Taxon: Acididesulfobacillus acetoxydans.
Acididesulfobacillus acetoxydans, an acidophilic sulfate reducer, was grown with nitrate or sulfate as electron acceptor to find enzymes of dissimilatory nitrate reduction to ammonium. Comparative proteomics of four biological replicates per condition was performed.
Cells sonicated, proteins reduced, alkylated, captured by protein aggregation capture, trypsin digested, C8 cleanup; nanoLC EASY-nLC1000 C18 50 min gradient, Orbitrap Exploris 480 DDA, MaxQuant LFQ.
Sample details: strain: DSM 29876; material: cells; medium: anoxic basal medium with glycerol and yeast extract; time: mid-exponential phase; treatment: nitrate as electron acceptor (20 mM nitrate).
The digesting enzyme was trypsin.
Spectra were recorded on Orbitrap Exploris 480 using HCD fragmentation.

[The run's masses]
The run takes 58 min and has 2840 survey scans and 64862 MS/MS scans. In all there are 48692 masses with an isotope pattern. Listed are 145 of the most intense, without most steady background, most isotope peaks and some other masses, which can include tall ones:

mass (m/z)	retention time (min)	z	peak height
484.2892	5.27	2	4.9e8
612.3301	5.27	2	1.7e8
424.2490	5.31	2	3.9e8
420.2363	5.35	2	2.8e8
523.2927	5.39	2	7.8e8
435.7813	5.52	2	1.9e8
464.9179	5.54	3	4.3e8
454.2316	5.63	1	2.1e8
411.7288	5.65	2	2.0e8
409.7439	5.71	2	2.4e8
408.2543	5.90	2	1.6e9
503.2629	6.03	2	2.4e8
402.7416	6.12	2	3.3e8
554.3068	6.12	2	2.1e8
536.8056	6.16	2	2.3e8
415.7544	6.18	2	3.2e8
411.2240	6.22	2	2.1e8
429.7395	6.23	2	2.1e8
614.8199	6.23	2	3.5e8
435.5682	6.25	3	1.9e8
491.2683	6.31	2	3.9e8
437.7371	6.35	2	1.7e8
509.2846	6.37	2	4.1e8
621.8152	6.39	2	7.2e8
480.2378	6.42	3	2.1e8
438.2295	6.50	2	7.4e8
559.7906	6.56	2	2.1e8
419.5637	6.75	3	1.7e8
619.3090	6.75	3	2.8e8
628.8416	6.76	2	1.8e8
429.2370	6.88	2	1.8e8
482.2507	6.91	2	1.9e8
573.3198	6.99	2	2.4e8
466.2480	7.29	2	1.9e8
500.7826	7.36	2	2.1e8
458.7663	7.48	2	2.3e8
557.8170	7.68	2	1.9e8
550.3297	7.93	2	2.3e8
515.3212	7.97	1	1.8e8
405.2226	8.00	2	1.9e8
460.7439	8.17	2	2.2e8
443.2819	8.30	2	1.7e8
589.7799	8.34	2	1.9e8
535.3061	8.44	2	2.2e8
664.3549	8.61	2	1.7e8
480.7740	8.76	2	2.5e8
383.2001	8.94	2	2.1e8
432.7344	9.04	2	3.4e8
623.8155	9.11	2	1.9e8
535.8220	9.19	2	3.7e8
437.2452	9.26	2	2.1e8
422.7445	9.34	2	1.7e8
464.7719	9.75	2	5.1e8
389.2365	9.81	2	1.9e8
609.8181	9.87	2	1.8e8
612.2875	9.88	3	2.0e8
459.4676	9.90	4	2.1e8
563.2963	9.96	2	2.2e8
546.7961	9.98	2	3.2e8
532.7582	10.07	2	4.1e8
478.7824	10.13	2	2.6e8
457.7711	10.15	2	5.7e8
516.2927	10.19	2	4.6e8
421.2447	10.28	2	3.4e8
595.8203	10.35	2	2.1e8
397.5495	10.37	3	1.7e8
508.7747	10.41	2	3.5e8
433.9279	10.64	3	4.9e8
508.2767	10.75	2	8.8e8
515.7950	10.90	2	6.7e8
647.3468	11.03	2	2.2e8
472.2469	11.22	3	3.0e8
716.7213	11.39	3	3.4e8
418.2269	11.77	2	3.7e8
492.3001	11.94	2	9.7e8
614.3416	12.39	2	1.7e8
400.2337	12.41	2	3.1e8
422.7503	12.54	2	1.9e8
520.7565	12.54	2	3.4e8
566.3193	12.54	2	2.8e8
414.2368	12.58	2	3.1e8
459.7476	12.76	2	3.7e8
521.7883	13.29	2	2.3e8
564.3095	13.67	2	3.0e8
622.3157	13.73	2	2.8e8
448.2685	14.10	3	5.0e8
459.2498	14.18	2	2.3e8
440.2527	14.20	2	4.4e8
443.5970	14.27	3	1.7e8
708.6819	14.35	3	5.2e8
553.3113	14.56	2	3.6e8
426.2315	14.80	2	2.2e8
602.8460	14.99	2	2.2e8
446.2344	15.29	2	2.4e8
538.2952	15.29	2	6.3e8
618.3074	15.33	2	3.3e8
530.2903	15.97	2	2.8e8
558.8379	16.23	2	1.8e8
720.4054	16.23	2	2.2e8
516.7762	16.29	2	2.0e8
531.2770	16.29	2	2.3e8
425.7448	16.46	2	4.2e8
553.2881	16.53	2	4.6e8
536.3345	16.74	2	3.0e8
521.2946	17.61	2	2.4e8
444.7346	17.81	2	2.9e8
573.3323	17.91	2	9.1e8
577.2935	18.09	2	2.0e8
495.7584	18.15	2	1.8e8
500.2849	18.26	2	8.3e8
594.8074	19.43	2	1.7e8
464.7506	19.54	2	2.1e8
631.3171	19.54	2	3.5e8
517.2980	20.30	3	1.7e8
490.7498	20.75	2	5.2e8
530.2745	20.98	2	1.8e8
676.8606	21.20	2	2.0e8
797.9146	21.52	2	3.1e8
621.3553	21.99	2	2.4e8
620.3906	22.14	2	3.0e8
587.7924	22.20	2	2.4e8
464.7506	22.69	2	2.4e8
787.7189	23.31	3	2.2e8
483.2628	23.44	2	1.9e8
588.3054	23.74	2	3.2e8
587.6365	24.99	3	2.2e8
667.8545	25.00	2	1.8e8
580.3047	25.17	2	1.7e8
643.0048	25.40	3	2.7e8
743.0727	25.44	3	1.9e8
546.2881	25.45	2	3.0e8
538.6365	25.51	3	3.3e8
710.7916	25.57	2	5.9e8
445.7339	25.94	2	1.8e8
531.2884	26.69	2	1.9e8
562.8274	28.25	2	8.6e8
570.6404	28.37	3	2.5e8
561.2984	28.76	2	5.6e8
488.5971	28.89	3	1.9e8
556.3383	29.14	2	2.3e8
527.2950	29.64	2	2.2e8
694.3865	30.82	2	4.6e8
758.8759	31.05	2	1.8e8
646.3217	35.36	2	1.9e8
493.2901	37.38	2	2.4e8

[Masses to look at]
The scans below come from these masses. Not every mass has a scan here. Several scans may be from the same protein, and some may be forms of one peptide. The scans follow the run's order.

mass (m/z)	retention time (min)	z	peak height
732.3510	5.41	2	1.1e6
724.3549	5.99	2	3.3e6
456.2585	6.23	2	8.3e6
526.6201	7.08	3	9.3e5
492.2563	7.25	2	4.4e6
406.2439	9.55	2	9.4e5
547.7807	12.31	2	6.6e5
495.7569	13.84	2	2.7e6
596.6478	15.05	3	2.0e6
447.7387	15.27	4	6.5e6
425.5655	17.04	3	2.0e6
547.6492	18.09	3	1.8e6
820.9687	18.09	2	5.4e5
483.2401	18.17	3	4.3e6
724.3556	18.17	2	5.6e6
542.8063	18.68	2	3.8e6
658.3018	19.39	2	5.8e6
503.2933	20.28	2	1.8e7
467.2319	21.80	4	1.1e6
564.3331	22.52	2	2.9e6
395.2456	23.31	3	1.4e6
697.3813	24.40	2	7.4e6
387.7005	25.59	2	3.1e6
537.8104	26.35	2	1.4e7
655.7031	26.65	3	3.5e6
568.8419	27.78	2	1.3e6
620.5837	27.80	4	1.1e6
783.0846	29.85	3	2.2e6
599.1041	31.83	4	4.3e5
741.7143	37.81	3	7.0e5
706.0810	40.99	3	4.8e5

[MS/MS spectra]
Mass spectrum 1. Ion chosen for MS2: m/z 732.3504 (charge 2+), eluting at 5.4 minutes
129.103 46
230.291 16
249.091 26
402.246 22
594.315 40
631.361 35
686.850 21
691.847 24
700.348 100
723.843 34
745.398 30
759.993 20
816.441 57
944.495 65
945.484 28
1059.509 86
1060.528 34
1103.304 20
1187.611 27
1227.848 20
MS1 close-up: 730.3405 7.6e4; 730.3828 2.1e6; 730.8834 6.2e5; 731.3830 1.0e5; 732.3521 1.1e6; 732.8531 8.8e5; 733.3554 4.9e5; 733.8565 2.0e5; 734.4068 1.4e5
Leading candidate: M[Oxidation]EKDQANTQLNR (99%)
Assigned peaks:
249.091  a2
402.246  y3
594.315  y10++
631.361  y5
700.348  p-CH4SO++
723.843  p-NH3++
745.398  y6
816.441  y7
944.495  y8
1059.509  y9
1187.611  y10

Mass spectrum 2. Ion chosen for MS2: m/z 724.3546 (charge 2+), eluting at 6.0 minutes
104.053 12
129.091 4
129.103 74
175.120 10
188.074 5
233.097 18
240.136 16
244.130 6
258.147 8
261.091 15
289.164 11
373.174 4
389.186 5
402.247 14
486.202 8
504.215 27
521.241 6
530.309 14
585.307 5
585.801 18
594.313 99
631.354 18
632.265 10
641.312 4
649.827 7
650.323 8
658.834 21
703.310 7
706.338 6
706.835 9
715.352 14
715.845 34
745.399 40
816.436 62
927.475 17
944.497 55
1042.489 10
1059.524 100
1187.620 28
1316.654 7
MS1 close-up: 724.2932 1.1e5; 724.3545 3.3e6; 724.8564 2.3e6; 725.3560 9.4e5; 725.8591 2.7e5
Compared with scan 1, the neutral mass is about 15.99 Da lighter. Recurring here: scan 1's y3, y5, y6, y7, y8, y9, y10 and y10++.
Leading candidate: MEKDQANTQLNR (99%)
Assigned peaks:
104.053  imm M
175.120  y1
233.097  a2
240.136  internal-EK-H2O
244.130  internal-KD
258.147  internal-EK
261.091  b2
289.164  y2
373.174  internal-EKD
389.186  b3
402.247  y3
486.202  b4-H2O
504.215  b4
530.309  y4
585.307  y10-H2O++
585.801  y10-NH3++
594.313  y10++
631.354  y5
649.827  y11-H2O++
650.323  y11-NH3++
658.834  y11++
703.310  b6
715.352  p-H2O++
715.845  p-NH3++
745.399  y6
816.436  y7
927.475  y8-NH3
944.497  y8
1042.489  y9-NH3
1059.524  y9
1187.620  y10
1316.654  y11

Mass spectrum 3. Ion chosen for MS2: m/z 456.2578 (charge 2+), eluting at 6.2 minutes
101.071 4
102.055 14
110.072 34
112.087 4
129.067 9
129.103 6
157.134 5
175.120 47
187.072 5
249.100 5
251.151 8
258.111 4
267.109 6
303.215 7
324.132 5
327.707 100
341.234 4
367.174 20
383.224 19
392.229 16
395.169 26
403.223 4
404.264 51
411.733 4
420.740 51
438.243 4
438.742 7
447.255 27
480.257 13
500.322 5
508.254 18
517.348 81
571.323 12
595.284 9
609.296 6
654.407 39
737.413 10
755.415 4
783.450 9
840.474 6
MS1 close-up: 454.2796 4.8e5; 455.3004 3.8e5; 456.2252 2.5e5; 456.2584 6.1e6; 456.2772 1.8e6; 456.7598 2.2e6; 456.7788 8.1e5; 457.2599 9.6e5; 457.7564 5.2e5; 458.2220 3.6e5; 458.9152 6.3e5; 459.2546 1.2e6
Leading candidate: none found

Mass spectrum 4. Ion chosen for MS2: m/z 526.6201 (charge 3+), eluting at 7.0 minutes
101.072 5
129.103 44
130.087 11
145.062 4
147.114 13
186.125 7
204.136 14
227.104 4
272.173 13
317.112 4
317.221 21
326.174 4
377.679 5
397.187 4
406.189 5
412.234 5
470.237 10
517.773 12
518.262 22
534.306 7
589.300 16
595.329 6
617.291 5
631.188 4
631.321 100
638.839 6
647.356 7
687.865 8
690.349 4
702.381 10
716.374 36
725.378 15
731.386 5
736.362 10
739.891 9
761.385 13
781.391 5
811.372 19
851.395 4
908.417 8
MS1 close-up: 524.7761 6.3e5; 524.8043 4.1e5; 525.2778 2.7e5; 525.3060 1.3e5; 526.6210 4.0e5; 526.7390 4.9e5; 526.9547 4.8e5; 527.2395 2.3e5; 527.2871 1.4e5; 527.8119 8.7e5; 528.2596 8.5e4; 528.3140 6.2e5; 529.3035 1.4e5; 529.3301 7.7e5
Leading candidate: VGQPERRPEPDLGK (99%)
Assigned peaks:
101.072  imm Q
129.103  a2
130.087  y1-NH3
147.114  y1
186.125  y2-H2O
204.136  y2
227.104  internal-PE
317.221  y3
326.174  internal-PDL
412.234  b7++
534.306  y9++
631.321  b11++
638.839  y11-NH3++
647.356  y11++
687.865  b12++
702.381  y12-H2O++
716.374  b13++
731.386  y13-NH3++
739.891  y13++
Probably mixed in: GSGDFAGEQGK/2 at m/z 526.74, with b2 145.062, b4 317.112, y5 518.262, y6 589.300, y8 851.395, y9 908.417

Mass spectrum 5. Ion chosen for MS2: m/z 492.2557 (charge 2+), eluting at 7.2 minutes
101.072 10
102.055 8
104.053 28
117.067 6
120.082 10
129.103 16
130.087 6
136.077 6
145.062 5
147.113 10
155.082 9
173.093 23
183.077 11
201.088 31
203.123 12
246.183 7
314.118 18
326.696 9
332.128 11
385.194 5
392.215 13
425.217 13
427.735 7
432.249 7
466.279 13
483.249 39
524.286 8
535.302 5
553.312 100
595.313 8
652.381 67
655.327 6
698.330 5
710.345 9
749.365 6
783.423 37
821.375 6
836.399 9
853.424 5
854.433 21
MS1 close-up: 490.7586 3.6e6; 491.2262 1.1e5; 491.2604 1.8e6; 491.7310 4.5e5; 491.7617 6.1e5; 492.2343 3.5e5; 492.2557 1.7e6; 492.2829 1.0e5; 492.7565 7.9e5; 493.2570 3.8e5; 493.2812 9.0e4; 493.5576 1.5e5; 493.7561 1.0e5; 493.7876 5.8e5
Leading candidate: EAMVSYRK (99%)
Assigned peaks:
102.055  a1
104.053  imm M
129.103  y1-H2O
130.087  y1-NH3
136.077  imm Y
147.113  y1
173.093  a2
183.077  b2-H2O
201.088  b2
314.118  b3-H2O
326.696  y5++
332.128  b3
392.215  y6++
427.735  y7++
466.279  y3
483.249  p-H2O++
535.302  y4-H2O
553.312  y4
652.381  y5
783.423  y6

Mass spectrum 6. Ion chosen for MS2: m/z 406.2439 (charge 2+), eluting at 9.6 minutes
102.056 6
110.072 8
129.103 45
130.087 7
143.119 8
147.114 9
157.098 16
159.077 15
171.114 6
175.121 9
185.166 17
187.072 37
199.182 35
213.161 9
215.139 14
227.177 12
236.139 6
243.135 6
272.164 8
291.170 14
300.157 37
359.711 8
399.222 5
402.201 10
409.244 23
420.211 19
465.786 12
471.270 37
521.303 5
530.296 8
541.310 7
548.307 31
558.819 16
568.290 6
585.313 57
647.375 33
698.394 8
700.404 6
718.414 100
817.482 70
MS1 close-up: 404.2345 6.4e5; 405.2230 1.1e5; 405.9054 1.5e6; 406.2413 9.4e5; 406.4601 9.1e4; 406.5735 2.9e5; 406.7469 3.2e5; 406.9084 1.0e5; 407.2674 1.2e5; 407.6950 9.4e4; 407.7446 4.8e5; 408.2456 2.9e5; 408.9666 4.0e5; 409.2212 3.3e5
Leading candidate: LINPAQR (98%)
Assigned peaks:
175.121  y1
199.182  a2
227.177  b2
236.139  y4++
471.270  y4
568.290  y5-NH3
585.313  y5
698.394  y6
Probably mixed in: VGEIVAVKEGSK/3 at m/z 405.91, with y1 147.114, b2 157.098, y3 291.170, y4 420.211, y5 548.307, y6 647.375, y7 718.414, y8 817.482

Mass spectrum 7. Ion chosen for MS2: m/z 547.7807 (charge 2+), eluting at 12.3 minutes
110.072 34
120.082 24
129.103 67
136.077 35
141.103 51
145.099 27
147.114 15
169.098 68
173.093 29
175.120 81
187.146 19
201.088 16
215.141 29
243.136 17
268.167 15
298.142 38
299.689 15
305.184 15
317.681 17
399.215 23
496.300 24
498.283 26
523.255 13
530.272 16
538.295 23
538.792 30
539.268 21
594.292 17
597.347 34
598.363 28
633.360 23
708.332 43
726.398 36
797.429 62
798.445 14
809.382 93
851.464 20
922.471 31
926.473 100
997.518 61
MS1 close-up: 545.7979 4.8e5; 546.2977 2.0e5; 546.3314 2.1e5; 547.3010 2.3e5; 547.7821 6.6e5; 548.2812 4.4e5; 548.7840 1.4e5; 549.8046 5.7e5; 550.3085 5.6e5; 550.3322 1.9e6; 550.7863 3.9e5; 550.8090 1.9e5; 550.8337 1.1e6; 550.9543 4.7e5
Leading candidate: PAEAEVVSHR (90%)
Assigned peaks:
110.072  imm H
141.103  a2
169.098  b2
173.093  internal-AE-CO
175.120  y1
201.088  internal-AE
298.142  b3
399.215  y3
498.283  y4
538.792  p-H2O++
539.268  p-NH3++
597.347  y5
726.398  y6
797.429  y7
926.473  y8
997.518  y9

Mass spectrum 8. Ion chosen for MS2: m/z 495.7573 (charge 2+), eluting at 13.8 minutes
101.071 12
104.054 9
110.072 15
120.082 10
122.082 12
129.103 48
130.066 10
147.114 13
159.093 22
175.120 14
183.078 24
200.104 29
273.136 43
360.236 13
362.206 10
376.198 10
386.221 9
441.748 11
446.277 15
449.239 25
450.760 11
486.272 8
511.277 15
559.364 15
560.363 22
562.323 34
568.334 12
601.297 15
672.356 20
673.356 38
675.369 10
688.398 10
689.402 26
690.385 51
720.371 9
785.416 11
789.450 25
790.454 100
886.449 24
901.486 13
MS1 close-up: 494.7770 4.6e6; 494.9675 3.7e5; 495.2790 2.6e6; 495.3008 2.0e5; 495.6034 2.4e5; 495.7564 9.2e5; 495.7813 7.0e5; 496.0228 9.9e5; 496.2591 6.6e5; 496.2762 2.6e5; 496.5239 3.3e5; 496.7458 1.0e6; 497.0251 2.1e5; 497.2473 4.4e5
Leading candidate: NWQLSSQK (99%)
Assigned peaks:
101.071  imm Q
129.103  y1-H2O
147.114  y1
159.093  imm W
273.136  a2
362.206  y3
449.239  y4
562.323  y5
673.356  y6-NH3
690.385  y6

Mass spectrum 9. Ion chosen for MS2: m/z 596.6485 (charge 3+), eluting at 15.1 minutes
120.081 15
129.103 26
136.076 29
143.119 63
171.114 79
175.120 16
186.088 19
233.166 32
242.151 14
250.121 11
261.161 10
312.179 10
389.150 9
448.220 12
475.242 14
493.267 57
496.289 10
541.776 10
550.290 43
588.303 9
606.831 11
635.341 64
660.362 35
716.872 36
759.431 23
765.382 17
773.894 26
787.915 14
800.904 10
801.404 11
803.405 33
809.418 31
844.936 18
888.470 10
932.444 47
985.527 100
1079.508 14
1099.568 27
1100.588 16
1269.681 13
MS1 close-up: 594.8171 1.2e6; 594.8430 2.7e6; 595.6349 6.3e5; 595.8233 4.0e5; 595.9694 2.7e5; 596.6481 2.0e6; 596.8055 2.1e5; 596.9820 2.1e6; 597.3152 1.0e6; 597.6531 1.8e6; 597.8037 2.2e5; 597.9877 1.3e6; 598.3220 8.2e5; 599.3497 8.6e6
Leading candidate: VAANYGLNPEVGKYHR (99%)
Assigned peaks:
136.076  imm Y
143.119  a2
171.114  b2
175.120  y1
186.088  internal-AN
242.151  b3
312.179  y2
448.220  internal-NYGL
475.242  y3
493.267  y8++
541.776  y9-NH3++
550.290  y9++
606.831  y10++
635.341  y11++
660.362  y5
716.872  y12++
759.431  y6
765.382  y13-NH3++
773.894  y13++
800.904  y14-NH3++
801.404  y14-NH3++ M+1
803.405  b8
809.418  y14++
844.936  y15++
888.470  y7
985.527  y8
1099.568  y9
1269.681  y11

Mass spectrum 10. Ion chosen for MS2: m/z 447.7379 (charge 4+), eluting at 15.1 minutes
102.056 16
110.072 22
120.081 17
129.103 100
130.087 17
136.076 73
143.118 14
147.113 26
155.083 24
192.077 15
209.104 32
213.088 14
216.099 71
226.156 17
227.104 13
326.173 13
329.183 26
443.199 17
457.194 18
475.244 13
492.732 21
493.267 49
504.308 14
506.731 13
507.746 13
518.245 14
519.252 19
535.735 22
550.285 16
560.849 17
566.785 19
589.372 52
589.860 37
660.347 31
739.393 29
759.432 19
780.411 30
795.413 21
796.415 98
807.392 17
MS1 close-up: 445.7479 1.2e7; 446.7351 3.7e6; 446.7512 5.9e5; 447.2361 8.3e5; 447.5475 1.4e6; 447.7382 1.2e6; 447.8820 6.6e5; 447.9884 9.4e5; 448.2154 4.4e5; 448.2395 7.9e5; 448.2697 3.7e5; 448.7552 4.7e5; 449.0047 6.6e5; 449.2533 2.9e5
The same neutral mass as scan 9, at another charge and at about the same time. The peaks in common include scan 9's y3, y5, y6, y8++ and y9++.
Leading candidate: VAANYGLNPEVGKYHR (90%)
Assigned peaks:
102.056  imm E
110.072  imm H
136.076  imm Y
143.118  a2
326.173  internal-PEV
329.183  y8+++
475.244  y3
493.267  y8++
519.252  b5
550.285  y9++
660.347  y5
759.432  y6
807.392  b15++

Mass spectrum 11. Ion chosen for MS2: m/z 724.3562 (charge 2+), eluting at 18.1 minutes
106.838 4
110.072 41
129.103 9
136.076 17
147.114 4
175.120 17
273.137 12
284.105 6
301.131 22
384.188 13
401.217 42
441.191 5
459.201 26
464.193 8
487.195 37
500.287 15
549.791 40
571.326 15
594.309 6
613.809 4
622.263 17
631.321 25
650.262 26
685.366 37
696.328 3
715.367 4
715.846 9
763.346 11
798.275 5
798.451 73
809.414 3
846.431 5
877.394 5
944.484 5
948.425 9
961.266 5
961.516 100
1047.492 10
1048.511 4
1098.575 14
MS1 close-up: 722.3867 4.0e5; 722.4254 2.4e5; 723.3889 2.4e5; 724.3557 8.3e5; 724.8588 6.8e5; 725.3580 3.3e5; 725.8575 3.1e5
Leading candidate: ADYHYLNAVPER (99%)
Assigned peaks:
110.072  imm H
136.076  imm Y
175.120  y1
273.137  internal-YH-CO
301.131  internal-YH
384.188  y3-NH3
401.217  y3
459.201  a4
464.193  internal-YHY
487.195  b4
500.287  y4
549.791  y9++
571.326  y5
622.263  a5
631.321  y10++
650.262  b5
685.366  y6
715.846  p-NH3++
763.346  b6
798.451  y7
877.394  b7
944.484  y8-NH3
948.425  b8
961.516  y8
1047.492  b9
1098.575  y9

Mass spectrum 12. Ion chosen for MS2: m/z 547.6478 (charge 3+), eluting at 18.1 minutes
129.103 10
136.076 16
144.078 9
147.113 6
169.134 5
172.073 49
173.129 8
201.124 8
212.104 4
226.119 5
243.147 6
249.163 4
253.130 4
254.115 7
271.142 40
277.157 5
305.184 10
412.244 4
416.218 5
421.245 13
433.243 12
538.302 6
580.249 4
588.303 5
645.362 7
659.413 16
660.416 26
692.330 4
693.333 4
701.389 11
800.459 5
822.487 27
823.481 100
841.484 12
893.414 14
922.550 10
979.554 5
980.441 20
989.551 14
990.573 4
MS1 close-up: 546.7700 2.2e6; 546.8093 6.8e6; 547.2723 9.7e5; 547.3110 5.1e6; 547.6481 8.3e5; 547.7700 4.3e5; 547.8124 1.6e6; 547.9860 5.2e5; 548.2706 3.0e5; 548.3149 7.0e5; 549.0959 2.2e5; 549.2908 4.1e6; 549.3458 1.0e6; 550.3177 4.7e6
Leading candidate: KTGATELVPVAEVAQK (90%)
Assigned peaks:
129.103  y1-H2O
147.113  y1
412.244  y8-H2O++
421.245  y8++
588.303  b6
645.362  y6
701.389  b7
800.459  b8
823.481  y8-H2O
841.484  y8
922.550  y9-H2O
979.554  b10-NH3

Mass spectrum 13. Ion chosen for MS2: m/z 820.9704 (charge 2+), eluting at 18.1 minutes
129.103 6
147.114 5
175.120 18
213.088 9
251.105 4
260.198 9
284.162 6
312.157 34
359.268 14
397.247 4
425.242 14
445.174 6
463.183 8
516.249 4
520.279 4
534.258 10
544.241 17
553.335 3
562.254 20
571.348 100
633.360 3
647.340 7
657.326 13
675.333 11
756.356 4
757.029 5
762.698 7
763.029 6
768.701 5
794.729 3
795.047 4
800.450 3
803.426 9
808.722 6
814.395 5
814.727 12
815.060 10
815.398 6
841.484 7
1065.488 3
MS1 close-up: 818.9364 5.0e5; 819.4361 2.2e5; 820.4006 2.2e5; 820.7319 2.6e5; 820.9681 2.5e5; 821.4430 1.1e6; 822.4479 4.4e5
The same neutral mass as scan 12, at another charge and at about the same time. Shared peaks include that scan's b8, y1 and y8.
Leading candidate: KTGATELVPVAEVAQK (60%); alternatively anything else (40%)
Assigned peaks:
129.103  y1-H2O
147.114  y1
633.360  y12-H2O++
800.450  b8
841.484  y8

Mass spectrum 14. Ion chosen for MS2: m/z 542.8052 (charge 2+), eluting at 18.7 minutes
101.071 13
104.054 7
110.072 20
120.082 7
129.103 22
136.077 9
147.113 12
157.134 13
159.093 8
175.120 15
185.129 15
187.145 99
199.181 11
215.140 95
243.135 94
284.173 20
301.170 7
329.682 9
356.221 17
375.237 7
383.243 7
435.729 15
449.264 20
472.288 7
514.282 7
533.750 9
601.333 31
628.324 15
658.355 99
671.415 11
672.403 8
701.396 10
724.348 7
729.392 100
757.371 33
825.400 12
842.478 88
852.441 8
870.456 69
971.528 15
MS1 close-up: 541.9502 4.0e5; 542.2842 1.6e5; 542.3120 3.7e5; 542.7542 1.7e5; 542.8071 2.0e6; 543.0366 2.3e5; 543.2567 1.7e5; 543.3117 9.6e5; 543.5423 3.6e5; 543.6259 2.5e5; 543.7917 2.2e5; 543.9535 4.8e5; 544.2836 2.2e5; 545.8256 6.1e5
Leading candidate: LELAGPETVR (99%)
Assigned peaks:
157.134  internal-LA-CO
175.120  y1
185.129  internal-LA
215.140  a2
243.135  b2
301.170  y5++
329.682  y6++
356.221  b3
375.237  y3
601.333  y5
658.355  y6
729.392  y7
842.478  y8
971.528  y9
Probably mixed in: TLLENMVHK/2 at m/z 542.80, with y1 147.113, y2 284.173, y3 383.243, y4 514.282, y5 628.324, y6 757.371, y7 870.456

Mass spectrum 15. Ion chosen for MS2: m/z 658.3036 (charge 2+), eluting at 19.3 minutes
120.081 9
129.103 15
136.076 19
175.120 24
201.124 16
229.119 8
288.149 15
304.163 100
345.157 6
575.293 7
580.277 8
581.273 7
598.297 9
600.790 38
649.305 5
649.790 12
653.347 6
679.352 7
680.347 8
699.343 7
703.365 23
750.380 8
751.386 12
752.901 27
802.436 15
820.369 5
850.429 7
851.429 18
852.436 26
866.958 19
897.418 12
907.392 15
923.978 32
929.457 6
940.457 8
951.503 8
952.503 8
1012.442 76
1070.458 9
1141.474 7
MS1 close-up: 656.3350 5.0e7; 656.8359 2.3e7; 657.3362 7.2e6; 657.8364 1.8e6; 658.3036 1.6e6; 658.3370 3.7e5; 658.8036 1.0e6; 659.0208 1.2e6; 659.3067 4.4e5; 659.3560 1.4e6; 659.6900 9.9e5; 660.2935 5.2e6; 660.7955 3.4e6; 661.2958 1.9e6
Leading candidate: DLYSFDRDER (99%)
Assigned peaks:
120.081  imm F
136.076  imm Y
175.120  y1
201.124  a2
229.119  b2
304.163  y2
575.293  y4
600.790  y9++
649.790  p-NH3++
820.369  y6-NH3
897.418  b7
907.392  y7-NH3
1012.442  b8
1070.458  y8-NH3

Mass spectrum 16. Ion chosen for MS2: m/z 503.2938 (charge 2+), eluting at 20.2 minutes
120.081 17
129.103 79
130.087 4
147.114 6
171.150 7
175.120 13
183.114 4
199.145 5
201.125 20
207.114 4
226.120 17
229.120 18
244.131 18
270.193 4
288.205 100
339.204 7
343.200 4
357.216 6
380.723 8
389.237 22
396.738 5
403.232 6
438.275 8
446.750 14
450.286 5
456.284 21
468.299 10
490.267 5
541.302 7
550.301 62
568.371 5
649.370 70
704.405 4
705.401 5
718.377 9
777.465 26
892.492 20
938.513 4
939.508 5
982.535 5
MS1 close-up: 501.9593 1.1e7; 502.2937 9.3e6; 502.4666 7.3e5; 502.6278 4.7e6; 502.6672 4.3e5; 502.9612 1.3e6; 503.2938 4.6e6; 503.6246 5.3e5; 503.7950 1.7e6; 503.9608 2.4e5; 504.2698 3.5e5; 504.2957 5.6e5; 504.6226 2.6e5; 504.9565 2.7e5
Leading candidate: LDKVFDLR (99%)
Assigned peaks:
120.081  imm F
175.120  y1
201.125  a2
229.120  b2
244.131  internal-DK
270.193  y2-H2O
288.205  y2
339.204  b3-H2O
343.200  internal-DKV
357.216  b3
380.723  y6-NH3++
389.237  y6++
403.232  y3
438.275  b4-H2O
446.750  y7++
456.284  b4
490.267  internal-DKVF
550.301  y4
649.370  y5
718.377  b6
777.465  y6
892.492  y7

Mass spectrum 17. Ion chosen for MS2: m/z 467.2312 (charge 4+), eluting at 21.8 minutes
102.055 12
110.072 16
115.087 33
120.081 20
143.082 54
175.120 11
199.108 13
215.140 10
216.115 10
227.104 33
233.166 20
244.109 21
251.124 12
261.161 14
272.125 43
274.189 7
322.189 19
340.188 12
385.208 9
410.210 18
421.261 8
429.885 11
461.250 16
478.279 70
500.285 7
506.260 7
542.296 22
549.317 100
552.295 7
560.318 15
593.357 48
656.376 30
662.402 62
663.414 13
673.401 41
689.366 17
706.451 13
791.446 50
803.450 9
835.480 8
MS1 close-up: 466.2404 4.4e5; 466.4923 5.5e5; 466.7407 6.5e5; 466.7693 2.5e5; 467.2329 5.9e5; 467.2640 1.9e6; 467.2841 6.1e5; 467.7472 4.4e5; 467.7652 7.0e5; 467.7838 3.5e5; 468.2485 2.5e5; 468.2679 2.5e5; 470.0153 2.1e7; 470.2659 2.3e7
Leading candidate: ADYHYLNAVPERDFR (90%)
Assigned peaks:
102.055  imm E
110.072  imm H
120.081  imm F
175.120  y1
322.189  y2
410.210  y6++
506.260  y12+++
Probably mixed in: AAELAGFVR/2 at m/z 467.26, with b2 143.082, b3 272.125, y2 274.189, b4 385.208, y4 478.279, y5 549.317, y6 662.402, y7 791.446

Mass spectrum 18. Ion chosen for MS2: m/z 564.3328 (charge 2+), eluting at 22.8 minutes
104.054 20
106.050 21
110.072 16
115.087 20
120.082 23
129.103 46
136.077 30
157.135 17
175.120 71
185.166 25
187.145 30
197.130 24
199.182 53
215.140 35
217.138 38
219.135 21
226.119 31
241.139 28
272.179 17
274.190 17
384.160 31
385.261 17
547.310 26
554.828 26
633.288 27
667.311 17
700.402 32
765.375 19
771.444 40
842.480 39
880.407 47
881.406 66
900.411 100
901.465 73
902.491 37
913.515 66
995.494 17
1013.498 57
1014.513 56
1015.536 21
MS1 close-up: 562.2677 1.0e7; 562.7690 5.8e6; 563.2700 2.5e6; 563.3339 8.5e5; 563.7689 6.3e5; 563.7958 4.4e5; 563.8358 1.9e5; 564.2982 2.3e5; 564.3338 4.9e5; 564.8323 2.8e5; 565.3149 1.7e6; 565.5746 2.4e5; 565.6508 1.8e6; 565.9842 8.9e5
Leading candidate: ITAAASLDLPR (90%)
Assigned peaks:
175.120  y1
187.145  a2
197.130  b2-H2O
215.140  b2
385.261  y3
700.402  y6
771.444  y7
842.480  y8
913.515  y9

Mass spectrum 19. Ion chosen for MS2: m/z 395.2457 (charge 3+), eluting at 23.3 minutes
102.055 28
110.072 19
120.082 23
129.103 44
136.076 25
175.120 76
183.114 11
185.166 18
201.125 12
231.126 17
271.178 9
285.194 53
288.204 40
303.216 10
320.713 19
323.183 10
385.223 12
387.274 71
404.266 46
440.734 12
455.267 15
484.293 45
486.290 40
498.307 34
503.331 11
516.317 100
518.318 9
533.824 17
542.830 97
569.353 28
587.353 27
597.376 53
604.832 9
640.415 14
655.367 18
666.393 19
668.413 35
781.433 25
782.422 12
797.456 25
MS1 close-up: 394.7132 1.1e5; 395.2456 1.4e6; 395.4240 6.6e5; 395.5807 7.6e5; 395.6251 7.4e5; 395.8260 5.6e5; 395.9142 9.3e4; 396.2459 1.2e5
Leading candidate: VLRDLAEVIR (99%)
Assigned peaks:
102.055  imm E
175.120  y1
185.166  a2
271.178  y2-NH3
288.204  y2
385.223  internal-LRD
387.274  y3
484.293  b4
486.290  y8++
498.307  y4-H2O
516.317  y4
533.824  y9-H2O++
542.830  y9++
587.353  y5
597.376  b5
640.415  a6
668.413  b6
797.456  b7
Probably mixed in: GKHIEVTDALKDYVTKR/5 at m/z 395.42, with y2 303.216, b3 323.183, y3 404.266, y4 503.331, y5 666.393

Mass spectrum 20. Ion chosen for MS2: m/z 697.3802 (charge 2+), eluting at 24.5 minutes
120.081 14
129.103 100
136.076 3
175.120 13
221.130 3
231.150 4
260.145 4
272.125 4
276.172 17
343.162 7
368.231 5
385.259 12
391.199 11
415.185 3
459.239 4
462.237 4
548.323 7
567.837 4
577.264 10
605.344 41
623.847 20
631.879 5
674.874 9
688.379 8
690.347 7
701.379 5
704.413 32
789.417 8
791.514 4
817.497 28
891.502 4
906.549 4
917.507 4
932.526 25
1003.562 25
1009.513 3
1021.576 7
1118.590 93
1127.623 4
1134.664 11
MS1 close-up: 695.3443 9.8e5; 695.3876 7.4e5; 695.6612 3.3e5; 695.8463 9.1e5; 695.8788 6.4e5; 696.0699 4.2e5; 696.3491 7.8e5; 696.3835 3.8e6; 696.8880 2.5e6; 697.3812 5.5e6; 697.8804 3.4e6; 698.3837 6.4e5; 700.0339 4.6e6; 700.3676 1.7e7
Leading candidate: FKDADLVGYPLR (99%)
Assigned peaks:
120.081  imm F
136.076  imm Y
175.120  y1
276.172  b2
368.231  y3-NH3
385.259  y3
391.199  b3
415.185  internal-DADL
462.237  b4
548.323  y4
577.264  b5
605.344  y5
623.847  y11++
688.379  p-H2O++
690.347  b6
704.413  y6
789.417  b7
817.497  y7
932.526  y8
1003.562  y9
1009.513  b9
1118.590  y10

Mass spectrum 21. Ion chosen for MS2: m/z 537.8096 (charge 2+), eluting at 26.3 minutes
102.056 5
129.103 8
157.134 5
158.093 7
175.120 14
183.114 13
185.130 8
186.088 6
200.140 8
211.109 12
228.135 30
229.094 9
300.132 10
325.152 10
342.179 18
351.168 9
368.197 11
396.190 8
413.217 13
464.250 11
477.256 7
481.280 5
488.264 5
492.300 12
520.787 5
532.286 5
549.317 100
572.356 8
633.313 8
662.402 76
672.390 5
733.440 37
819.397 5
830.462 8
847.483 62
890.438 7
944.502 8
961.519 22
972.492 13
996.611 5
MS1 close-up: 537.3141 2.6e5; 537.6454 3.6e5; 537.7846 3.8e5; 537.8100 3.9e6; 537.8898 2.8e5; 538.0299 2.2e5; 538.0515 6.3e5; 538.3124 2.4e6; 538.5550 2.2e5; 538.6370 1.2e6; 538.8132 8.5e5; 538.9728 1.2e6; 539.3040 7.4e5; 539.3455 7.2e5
Leading candidate: LNNALGGFIR (99%)
Assigned peaks:
157.134  internal-AL-CO
158.093  y1-NH3
175.120  y1
185.130  internal-AL
186.088  internal-NA
200.140  a2
211.109  b2-NH3
228.135  b2
229.094  internal-NN
300.132  internal-NNA
325.152  b3-NH3
342.179  b3
396.190  b4-NH3
413.217  b4
492.300  y4
532.286  y5-NH3
549.317  y5
662.402  y6
733.440  y7
830.462  y8-NH3
847.483  y8
944.502  y9-NH3
961.519  y9

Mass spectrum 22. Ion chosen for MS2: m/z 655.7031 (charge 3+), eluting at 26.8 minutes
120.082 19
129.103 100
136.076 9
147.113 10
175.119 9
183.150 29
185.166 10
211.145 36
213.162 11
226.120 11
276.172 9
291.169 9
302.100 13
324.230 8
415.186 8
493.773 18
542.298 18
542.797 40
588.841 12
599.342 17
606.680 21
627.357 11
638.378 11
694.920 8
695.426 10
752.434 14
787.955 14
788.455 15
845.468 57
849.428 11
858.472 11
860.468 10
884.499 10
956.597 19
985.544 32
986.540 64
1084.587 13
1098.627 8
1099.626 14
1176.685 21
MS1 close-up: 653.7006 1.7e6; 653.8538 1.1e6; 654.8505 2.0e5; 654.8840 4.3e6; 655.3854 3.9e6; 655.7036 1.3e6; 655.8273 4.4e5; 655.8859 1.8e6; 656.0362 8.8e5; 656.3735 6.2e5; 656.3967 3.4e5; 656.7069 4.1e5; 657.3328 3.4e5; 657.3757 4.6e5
Compared with scan 20, this peptide measures about 571.34 Da heavier. Recurring here: scan 20's b2. Shifted by that mass: that scan's y3 to 956.597 (y9 here), y5 to 1176.685 (y11 here).
Leading candidate: FKDADLVGYPLRVTVGSK (99%)
Assigned peaks:
120.082  imm F
129.103  y1-H2O
136.076  imm Y
147.113  y1
276.172  b2
291.169  y3
302.100  internal-DAD
415.186  internal-DADL
588.841  y11++
606.680  y17+++
638.378  y12++
694.920  y13++
695.426  y13++ M+1
752.434  y14++
787.955  y15++
788.455  y15++ M+1
845.468  y16++
956.597  y9
1176.685  y11
Probably mixed in: VLITGSLGPNALR/2 at m/z 655.90, with y1 175.119, b2 213.162, y6 627.357, y9 884.499, y10 985.544, y11 1098.627

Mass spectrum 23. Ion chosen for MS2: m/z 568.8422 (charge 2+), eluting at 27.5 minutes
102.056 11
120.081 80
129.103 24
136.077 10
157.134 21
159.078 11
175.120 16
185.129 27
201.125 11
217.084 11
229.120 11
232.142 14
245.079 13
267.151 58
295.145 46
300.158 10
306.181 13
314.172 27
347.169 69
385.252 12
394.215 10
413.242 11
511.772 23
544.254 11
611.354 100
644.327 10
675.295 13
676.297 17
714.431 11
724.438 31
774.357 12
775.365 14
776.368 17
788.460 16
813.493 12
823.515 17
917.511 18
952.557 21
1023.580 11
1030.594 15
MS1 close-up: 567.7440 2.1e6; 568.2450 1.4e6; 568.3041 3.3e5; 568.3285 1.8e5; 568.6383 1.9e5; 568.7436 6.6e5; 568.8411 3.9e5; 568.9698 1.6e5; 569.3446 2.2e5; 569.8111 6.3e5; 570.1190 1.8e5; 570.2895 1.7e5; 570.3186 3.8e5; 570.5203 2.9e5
Leading candidate: LAEVLPELPR (99%)
Assigned peaks:
102.056  imm E
157.134  a2
175.120  y1
185.129  b2
300.158  internal-AEV
306.181  y5++
314.172  b3
413.242  b4
611.354  y5
724.438  y6
823.515  y7
952.557  y8
1023.580  y9

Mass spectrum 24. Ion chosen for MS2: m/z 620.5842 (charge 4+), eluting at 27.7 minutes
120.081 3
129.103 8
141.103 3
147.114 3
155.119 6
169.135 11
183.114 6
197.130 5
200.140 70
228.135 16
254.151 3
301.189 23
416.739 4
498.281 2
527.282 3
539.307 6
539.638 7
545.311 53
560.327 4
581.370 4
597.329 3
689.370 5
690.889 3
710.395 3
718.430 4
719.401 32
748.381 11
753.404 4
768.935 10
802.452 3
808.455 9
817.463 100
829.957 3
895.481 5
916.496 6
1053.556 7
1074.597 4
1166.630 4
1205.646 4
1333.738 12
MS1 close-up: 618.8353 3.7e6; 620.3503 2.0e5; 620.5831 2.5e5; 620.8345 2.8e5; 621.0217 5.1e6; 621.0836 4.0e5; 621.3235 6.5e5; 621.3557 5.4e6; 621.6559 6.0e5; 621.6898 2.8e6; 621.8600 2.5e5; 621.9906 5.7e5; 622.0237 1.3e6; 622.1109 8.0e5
Leading candidate: VSQLFDPTLREVPAEAEVVSHR (60%); alternatively anything else (40%)
Assigned peaks:
120.081  imm F
498.281  y4
597.329  y16+++
895.481  y16++
Probably mixed in: NIPVGTLLHNIEMKPGK/3 at m/z 621.02, with y1 147.114, b2 228.135, y3 301.189, y6 689.370, y7 802.452, y8 916.496, y9 1053.556, y10 1166.630

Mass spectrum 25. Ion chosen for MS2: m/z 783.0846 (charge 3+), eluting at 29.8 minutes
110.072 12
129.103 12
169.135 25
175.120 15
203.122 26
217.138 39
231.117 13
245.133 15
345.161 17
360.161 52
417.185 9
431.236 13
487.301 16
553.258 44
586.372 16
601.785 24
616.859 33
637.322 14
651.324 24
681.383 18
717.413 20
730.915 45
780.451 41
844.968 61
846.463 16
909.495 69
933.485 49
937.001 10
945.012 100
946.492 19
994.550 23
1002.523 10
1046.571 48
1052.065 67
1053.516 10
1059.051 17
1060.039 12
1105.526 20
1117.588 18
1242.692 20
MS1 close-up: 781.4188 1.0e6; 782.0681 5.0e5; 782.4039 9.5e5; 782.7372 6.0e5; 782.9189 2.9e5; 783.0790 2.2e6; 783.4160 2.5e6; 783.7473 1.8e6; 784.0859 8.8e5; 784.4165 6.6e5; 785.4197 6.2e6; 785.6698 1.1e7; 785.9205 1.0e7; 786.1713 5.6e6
Leading candidate: IMDVAEEVVEPIMHRPQVVR (99%)
Assigned peaks:
110.072  imm H
175.120  y1
217.138  a2
245.133  b2
360.161  b3
417.185  internal-MDVA
616.859  y10++
681.383  y11++
730.915  y12++
780.451  y13++
844.968  y14++
909.495  y15++
945.012  y16++
994.550  y17++
1052.065  y18++
1117.588  y19++
Probably mixed in: MVNIAMHGHNPVLSEMVVAAAR/3 at m/z 783.07, with b2 231.117, b3 345.161, y5 487.301, y6 586.372, y7 717.413, y9 933.485, y10 1046.571, y12 1242.692

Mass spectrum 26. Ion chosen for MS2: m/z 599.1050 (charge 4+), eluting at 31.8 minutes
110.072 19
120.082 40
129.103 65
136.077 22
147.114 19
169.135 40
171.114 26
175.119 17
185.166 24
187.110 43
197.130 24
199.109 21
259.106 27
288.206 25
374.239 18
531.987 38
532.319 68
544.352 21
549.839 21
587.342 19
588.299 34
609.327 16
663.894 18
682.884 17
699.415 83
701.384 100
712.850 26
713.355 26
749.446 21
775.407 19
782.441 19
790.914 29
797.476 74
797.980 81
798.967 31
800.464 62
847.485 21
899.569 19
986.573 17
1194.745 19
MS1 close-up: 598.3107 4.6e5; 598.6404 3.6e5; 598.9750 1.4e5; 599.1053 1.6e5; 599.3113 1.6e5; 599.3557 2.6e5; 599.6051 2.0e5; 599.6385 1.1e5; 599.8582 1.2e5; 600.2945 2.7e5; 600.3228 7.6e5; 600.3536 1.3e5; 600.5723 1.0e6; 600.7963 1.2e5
Compared with scan 12, the neutral mass is about 752.47 Da heavier. Shared peaks include that scan's b6, b7, b8 and y1. Moved by the same mass, divided by the ion's charge: that scan's y8++ to 797.476 (y15++ here).
Leading candidate: KTGATELVPVAEVAQKVQGIVQK (90%)
Assigned peaks:
129.103  y1-H2O
147.114  y1
374.239  y3
531.987  y15+++
532.319  y15+++ M+1
544.352  y5
549.839  y10++
588.299  b6
663.894  y12++
699.415  y13++
701.384  b7
782.441  b8-H2O
797.476  y15++
797.980  y15++ M+1
800.464  b8
899.569  y8

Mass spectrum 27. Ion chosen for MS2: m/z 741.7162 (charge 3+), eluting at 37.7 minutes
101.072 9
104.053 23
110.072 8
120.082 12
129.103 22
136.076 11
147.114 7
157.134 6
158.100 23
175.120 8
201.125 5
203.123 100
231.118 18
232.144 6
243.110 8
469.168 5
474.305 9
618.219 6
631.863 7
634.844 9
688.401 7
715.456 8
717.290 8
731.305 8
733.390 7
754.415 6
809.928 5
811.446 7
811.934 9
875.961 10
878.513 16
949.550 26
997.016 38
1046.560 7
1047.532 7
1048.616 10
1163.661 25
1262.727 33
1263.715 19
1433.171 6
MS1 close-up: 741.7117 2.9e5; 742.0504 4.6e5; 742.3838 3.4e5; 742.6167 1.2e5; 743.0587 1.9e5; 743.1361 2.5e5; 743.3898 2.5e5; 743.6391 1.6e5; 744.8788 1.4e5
Leading candidate: MVGGQEDMIVDVAYQLAQKK (99%)
Assigned peaks:
101.072  imm Q
104.053  imm M
129.103  y1-H2O
136.076  imm Y
147.114  y1
203.123  a2
231.118  b2
243.110  internal-GGQ
474.305  y4
631.863  y11++
688.401  y12++
715.456  y6
717.290  b7
811.446  y14++
875.961  y15++
878.513  y7
949.550  y8
997.016  y18++
1046.560  y19++
1048.616  y9
1163.661  y10
1262.727  y11

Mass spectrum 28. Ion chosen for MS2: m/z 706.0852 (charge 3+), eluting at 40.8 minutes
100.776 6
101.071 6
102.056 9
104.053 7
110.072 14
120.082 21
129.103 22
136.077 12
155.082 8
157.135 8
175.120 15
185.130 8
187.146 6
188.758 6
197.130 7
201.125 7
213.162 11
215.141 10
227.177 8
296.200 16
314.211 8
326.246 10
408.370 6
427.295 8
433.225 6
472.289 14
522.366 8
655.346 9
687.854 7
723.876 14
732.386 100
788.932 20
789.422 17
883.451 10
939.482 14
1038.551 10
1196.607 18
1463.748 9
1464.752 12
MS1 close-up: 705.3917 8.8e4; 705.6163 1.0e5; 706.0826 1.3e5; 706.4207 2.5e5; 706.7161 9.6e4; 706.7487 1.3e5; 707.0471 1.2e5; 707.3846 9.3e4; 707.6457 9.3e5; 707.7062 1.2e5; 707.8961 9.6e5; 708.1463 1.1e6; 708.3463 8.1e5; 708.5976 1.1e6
Leading candidate: LTVLLLPGIGTVENLEHAAR (90%)
Assigned peaks:
102.056  imm E
110.072  imm H
155.082  internal-PG
175.120  y1
187.146  a2
197.130  b2-H2O
201.125  internal-TV
213.162  internal-VL
215.141  b2
227.177  internal-LL
296.200  b3-H2O
314.211  b3
326.246  internal-VLL
427.295  b4
522.366  b5-H2O
655.346  y12++
723.876  y14-NH3++
732.386  y14++
788.932  y15++
939.482  y8
1038.551  y9
1196.607  y11
1463.748  y14
1464.752  y14 M+1

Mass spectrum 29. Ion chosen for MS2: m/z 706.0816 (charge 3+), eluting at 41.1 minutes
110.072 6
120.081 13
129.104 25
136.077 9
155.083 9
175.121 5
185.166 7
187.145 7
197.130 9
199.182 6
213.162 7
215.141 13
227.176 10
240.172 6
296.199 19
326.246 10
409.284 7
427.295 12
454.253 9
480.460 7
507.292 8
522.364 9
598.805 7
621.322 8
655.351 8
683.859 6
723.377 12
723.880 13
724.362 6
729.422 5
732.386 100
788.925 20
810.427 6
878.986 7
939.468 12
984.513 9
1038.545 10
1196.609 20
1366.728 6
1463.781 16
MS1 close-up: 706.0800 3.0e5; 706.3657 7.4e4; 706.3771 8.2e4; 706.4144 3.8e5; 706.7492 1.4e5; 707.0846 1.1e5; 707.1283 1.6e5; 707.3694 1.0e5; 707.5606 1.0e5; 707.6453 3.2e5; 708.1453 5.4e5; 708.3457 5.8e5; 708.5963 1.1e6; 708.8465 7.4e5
Same precursor as scan 28 and at about the same time. Shared peaks include scan 28's b4, y1, y8, y9, y11, y12++, y14++ and y15++.
Leading candidate: LTVLLLPGIGTVENLEHAAR (99%)
Assigned peaks:
110.072  imm H
155.083  internal-PG
175.121  y1
185.166  internal-VL-CO
187.145  a2
197.130  b2-H2O
199.182  internal-LL-CO
213.162  internal-VL
215.141  b2
227.176  internal-LL
296.199  b3-H2O
326.246  internal-VLL
409.284  b4-H2O
427.295  b4
454.253  y4
522.364  b5-H2O
598.805  y11++
655.351  y12++
683.859  y13++
723.377  y14-H2O++
723.880  y14-NH3++
732.386  y14++
788.925  y15++
810.427  y7
939.468  y8
1038.545  y9
1196.609  y11
1366.728  y13
1463.781  y14

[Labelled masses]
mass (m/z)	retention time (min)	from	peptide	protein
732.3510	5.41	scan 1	M[Oxidation]EKDQANTQLNR	hisI
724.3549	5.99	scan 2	MEKDQANTQLNR	hisI
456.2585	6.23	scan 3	unknown	-
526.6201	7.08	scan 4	VGQPERRPEPDLGK	hisI
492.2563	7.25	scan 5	EAMVSYRK	proS
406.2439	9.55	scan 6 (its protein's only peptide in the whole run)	LINPAQR	Arabinose efflux permease protein (A0A8S0WGC3) (rests on one peptide)
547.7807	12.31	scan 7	PAEAEVVSHR	proS
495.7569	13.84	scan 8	NWQLSSQK	DNA helicase II (A0A8S0WPQ5)
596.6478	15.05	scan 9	VAANYGLNPEVGKYHR	DNA helicase II (A0A8S0WPQ5)
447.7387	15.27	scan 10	VAANYGLNPEVGKYHR	DNA helicase II (A0A8S0WPQ5)
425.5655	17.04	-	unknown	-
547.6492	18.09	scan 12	KTGATELVPVAEVAQK	proS
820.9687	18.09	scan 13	KTGATELVPVAEVAQK (uncertain)	proS, if the peptide is right
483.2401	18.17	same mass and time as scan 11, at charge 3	ADYHYLNAVPER	proS
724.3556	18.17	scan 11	ADYHYLNAVPER	proS
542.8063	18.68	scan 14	LELAGPETVR	proS
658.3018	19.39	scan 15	DLYSFDRDER	proS
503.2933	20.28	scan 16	LDKVFDLR	proS
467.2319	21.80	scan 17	ADYHYLNAVPERDFR	proS
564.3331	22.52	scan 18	ITAAASLDLPR	DNA helicase II (A0A8S0WPQ5)
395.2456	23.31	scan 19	VLRDLAEVIR	hisI
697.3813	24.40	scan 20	FKDADLVGYPLR	proS
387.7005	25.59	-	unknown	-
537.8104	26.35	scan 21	LNNALGGFIR	proS
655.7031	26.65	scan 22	FKDADLVGYPLRVTVGSK	proS
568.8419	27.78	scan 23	LAEVLPELPR	DNA helicase II (A0A8S0WPQ5)
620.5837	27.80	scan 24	VSQLFDPTLREVPAEAEVVSHR (uncertain)	proS, if the peptide is right
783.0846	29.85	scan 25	IMDVAEEVVEPIMHRPQVVR	4-hydroxy-2-oxovalerate aldolase (A0A8S0WFD0)
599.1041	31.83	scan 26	KTGATELVPVAEVAQKVQGIVQK	proS
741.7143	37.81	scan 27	MVGGQEDMIVDVAYQLAQKK	4-hydroxy-2-oxovalerate aldolase (A0A8S0WFD0)
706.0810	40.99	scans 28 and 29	LTVLLLPGIGTVENLEHAAR	4-hydroxy-2-oxovalerate aldolase (A0A8S0WFD0)

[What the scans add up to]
- Scans 1, 2, 4 and 19: 3 peptides of Histidine biosynthesis bifunctional protein HisIE (hisI, A0A8S0WQ58). These scans cover residues 1-12 and 125-148 of its 228 residues.
- Scans 5, 7, 11, 12, 14, 15, 16, 17, 20, 21, 22 and 26: 12 peptides of Proline--tRNA ligase (proS, A0A8S0WQD2). These scans cover residues 15-24, 159-176, 306-325, 365-387, 518-535 and 548-570 of its 574 residues. Scans 13 and 24 may belong here too.
- Scans 8, 9, 10, 18 and 23: 4 peptides of DNA helicase II (DEACI_2538, A0A8S0WPQ5). These scans cover residues 21-31, 123-130, 169-178 and 242-257 of its 395 residues.
- Scans 25, 27, 28 and 29: 3 peptides of 4-hydroxy-2-oxovalerate aldolase (DEACI_1575, A0A8S0WFD0). These scans cover residues 83-102, 256-275 and 317-336 of its 343 residues.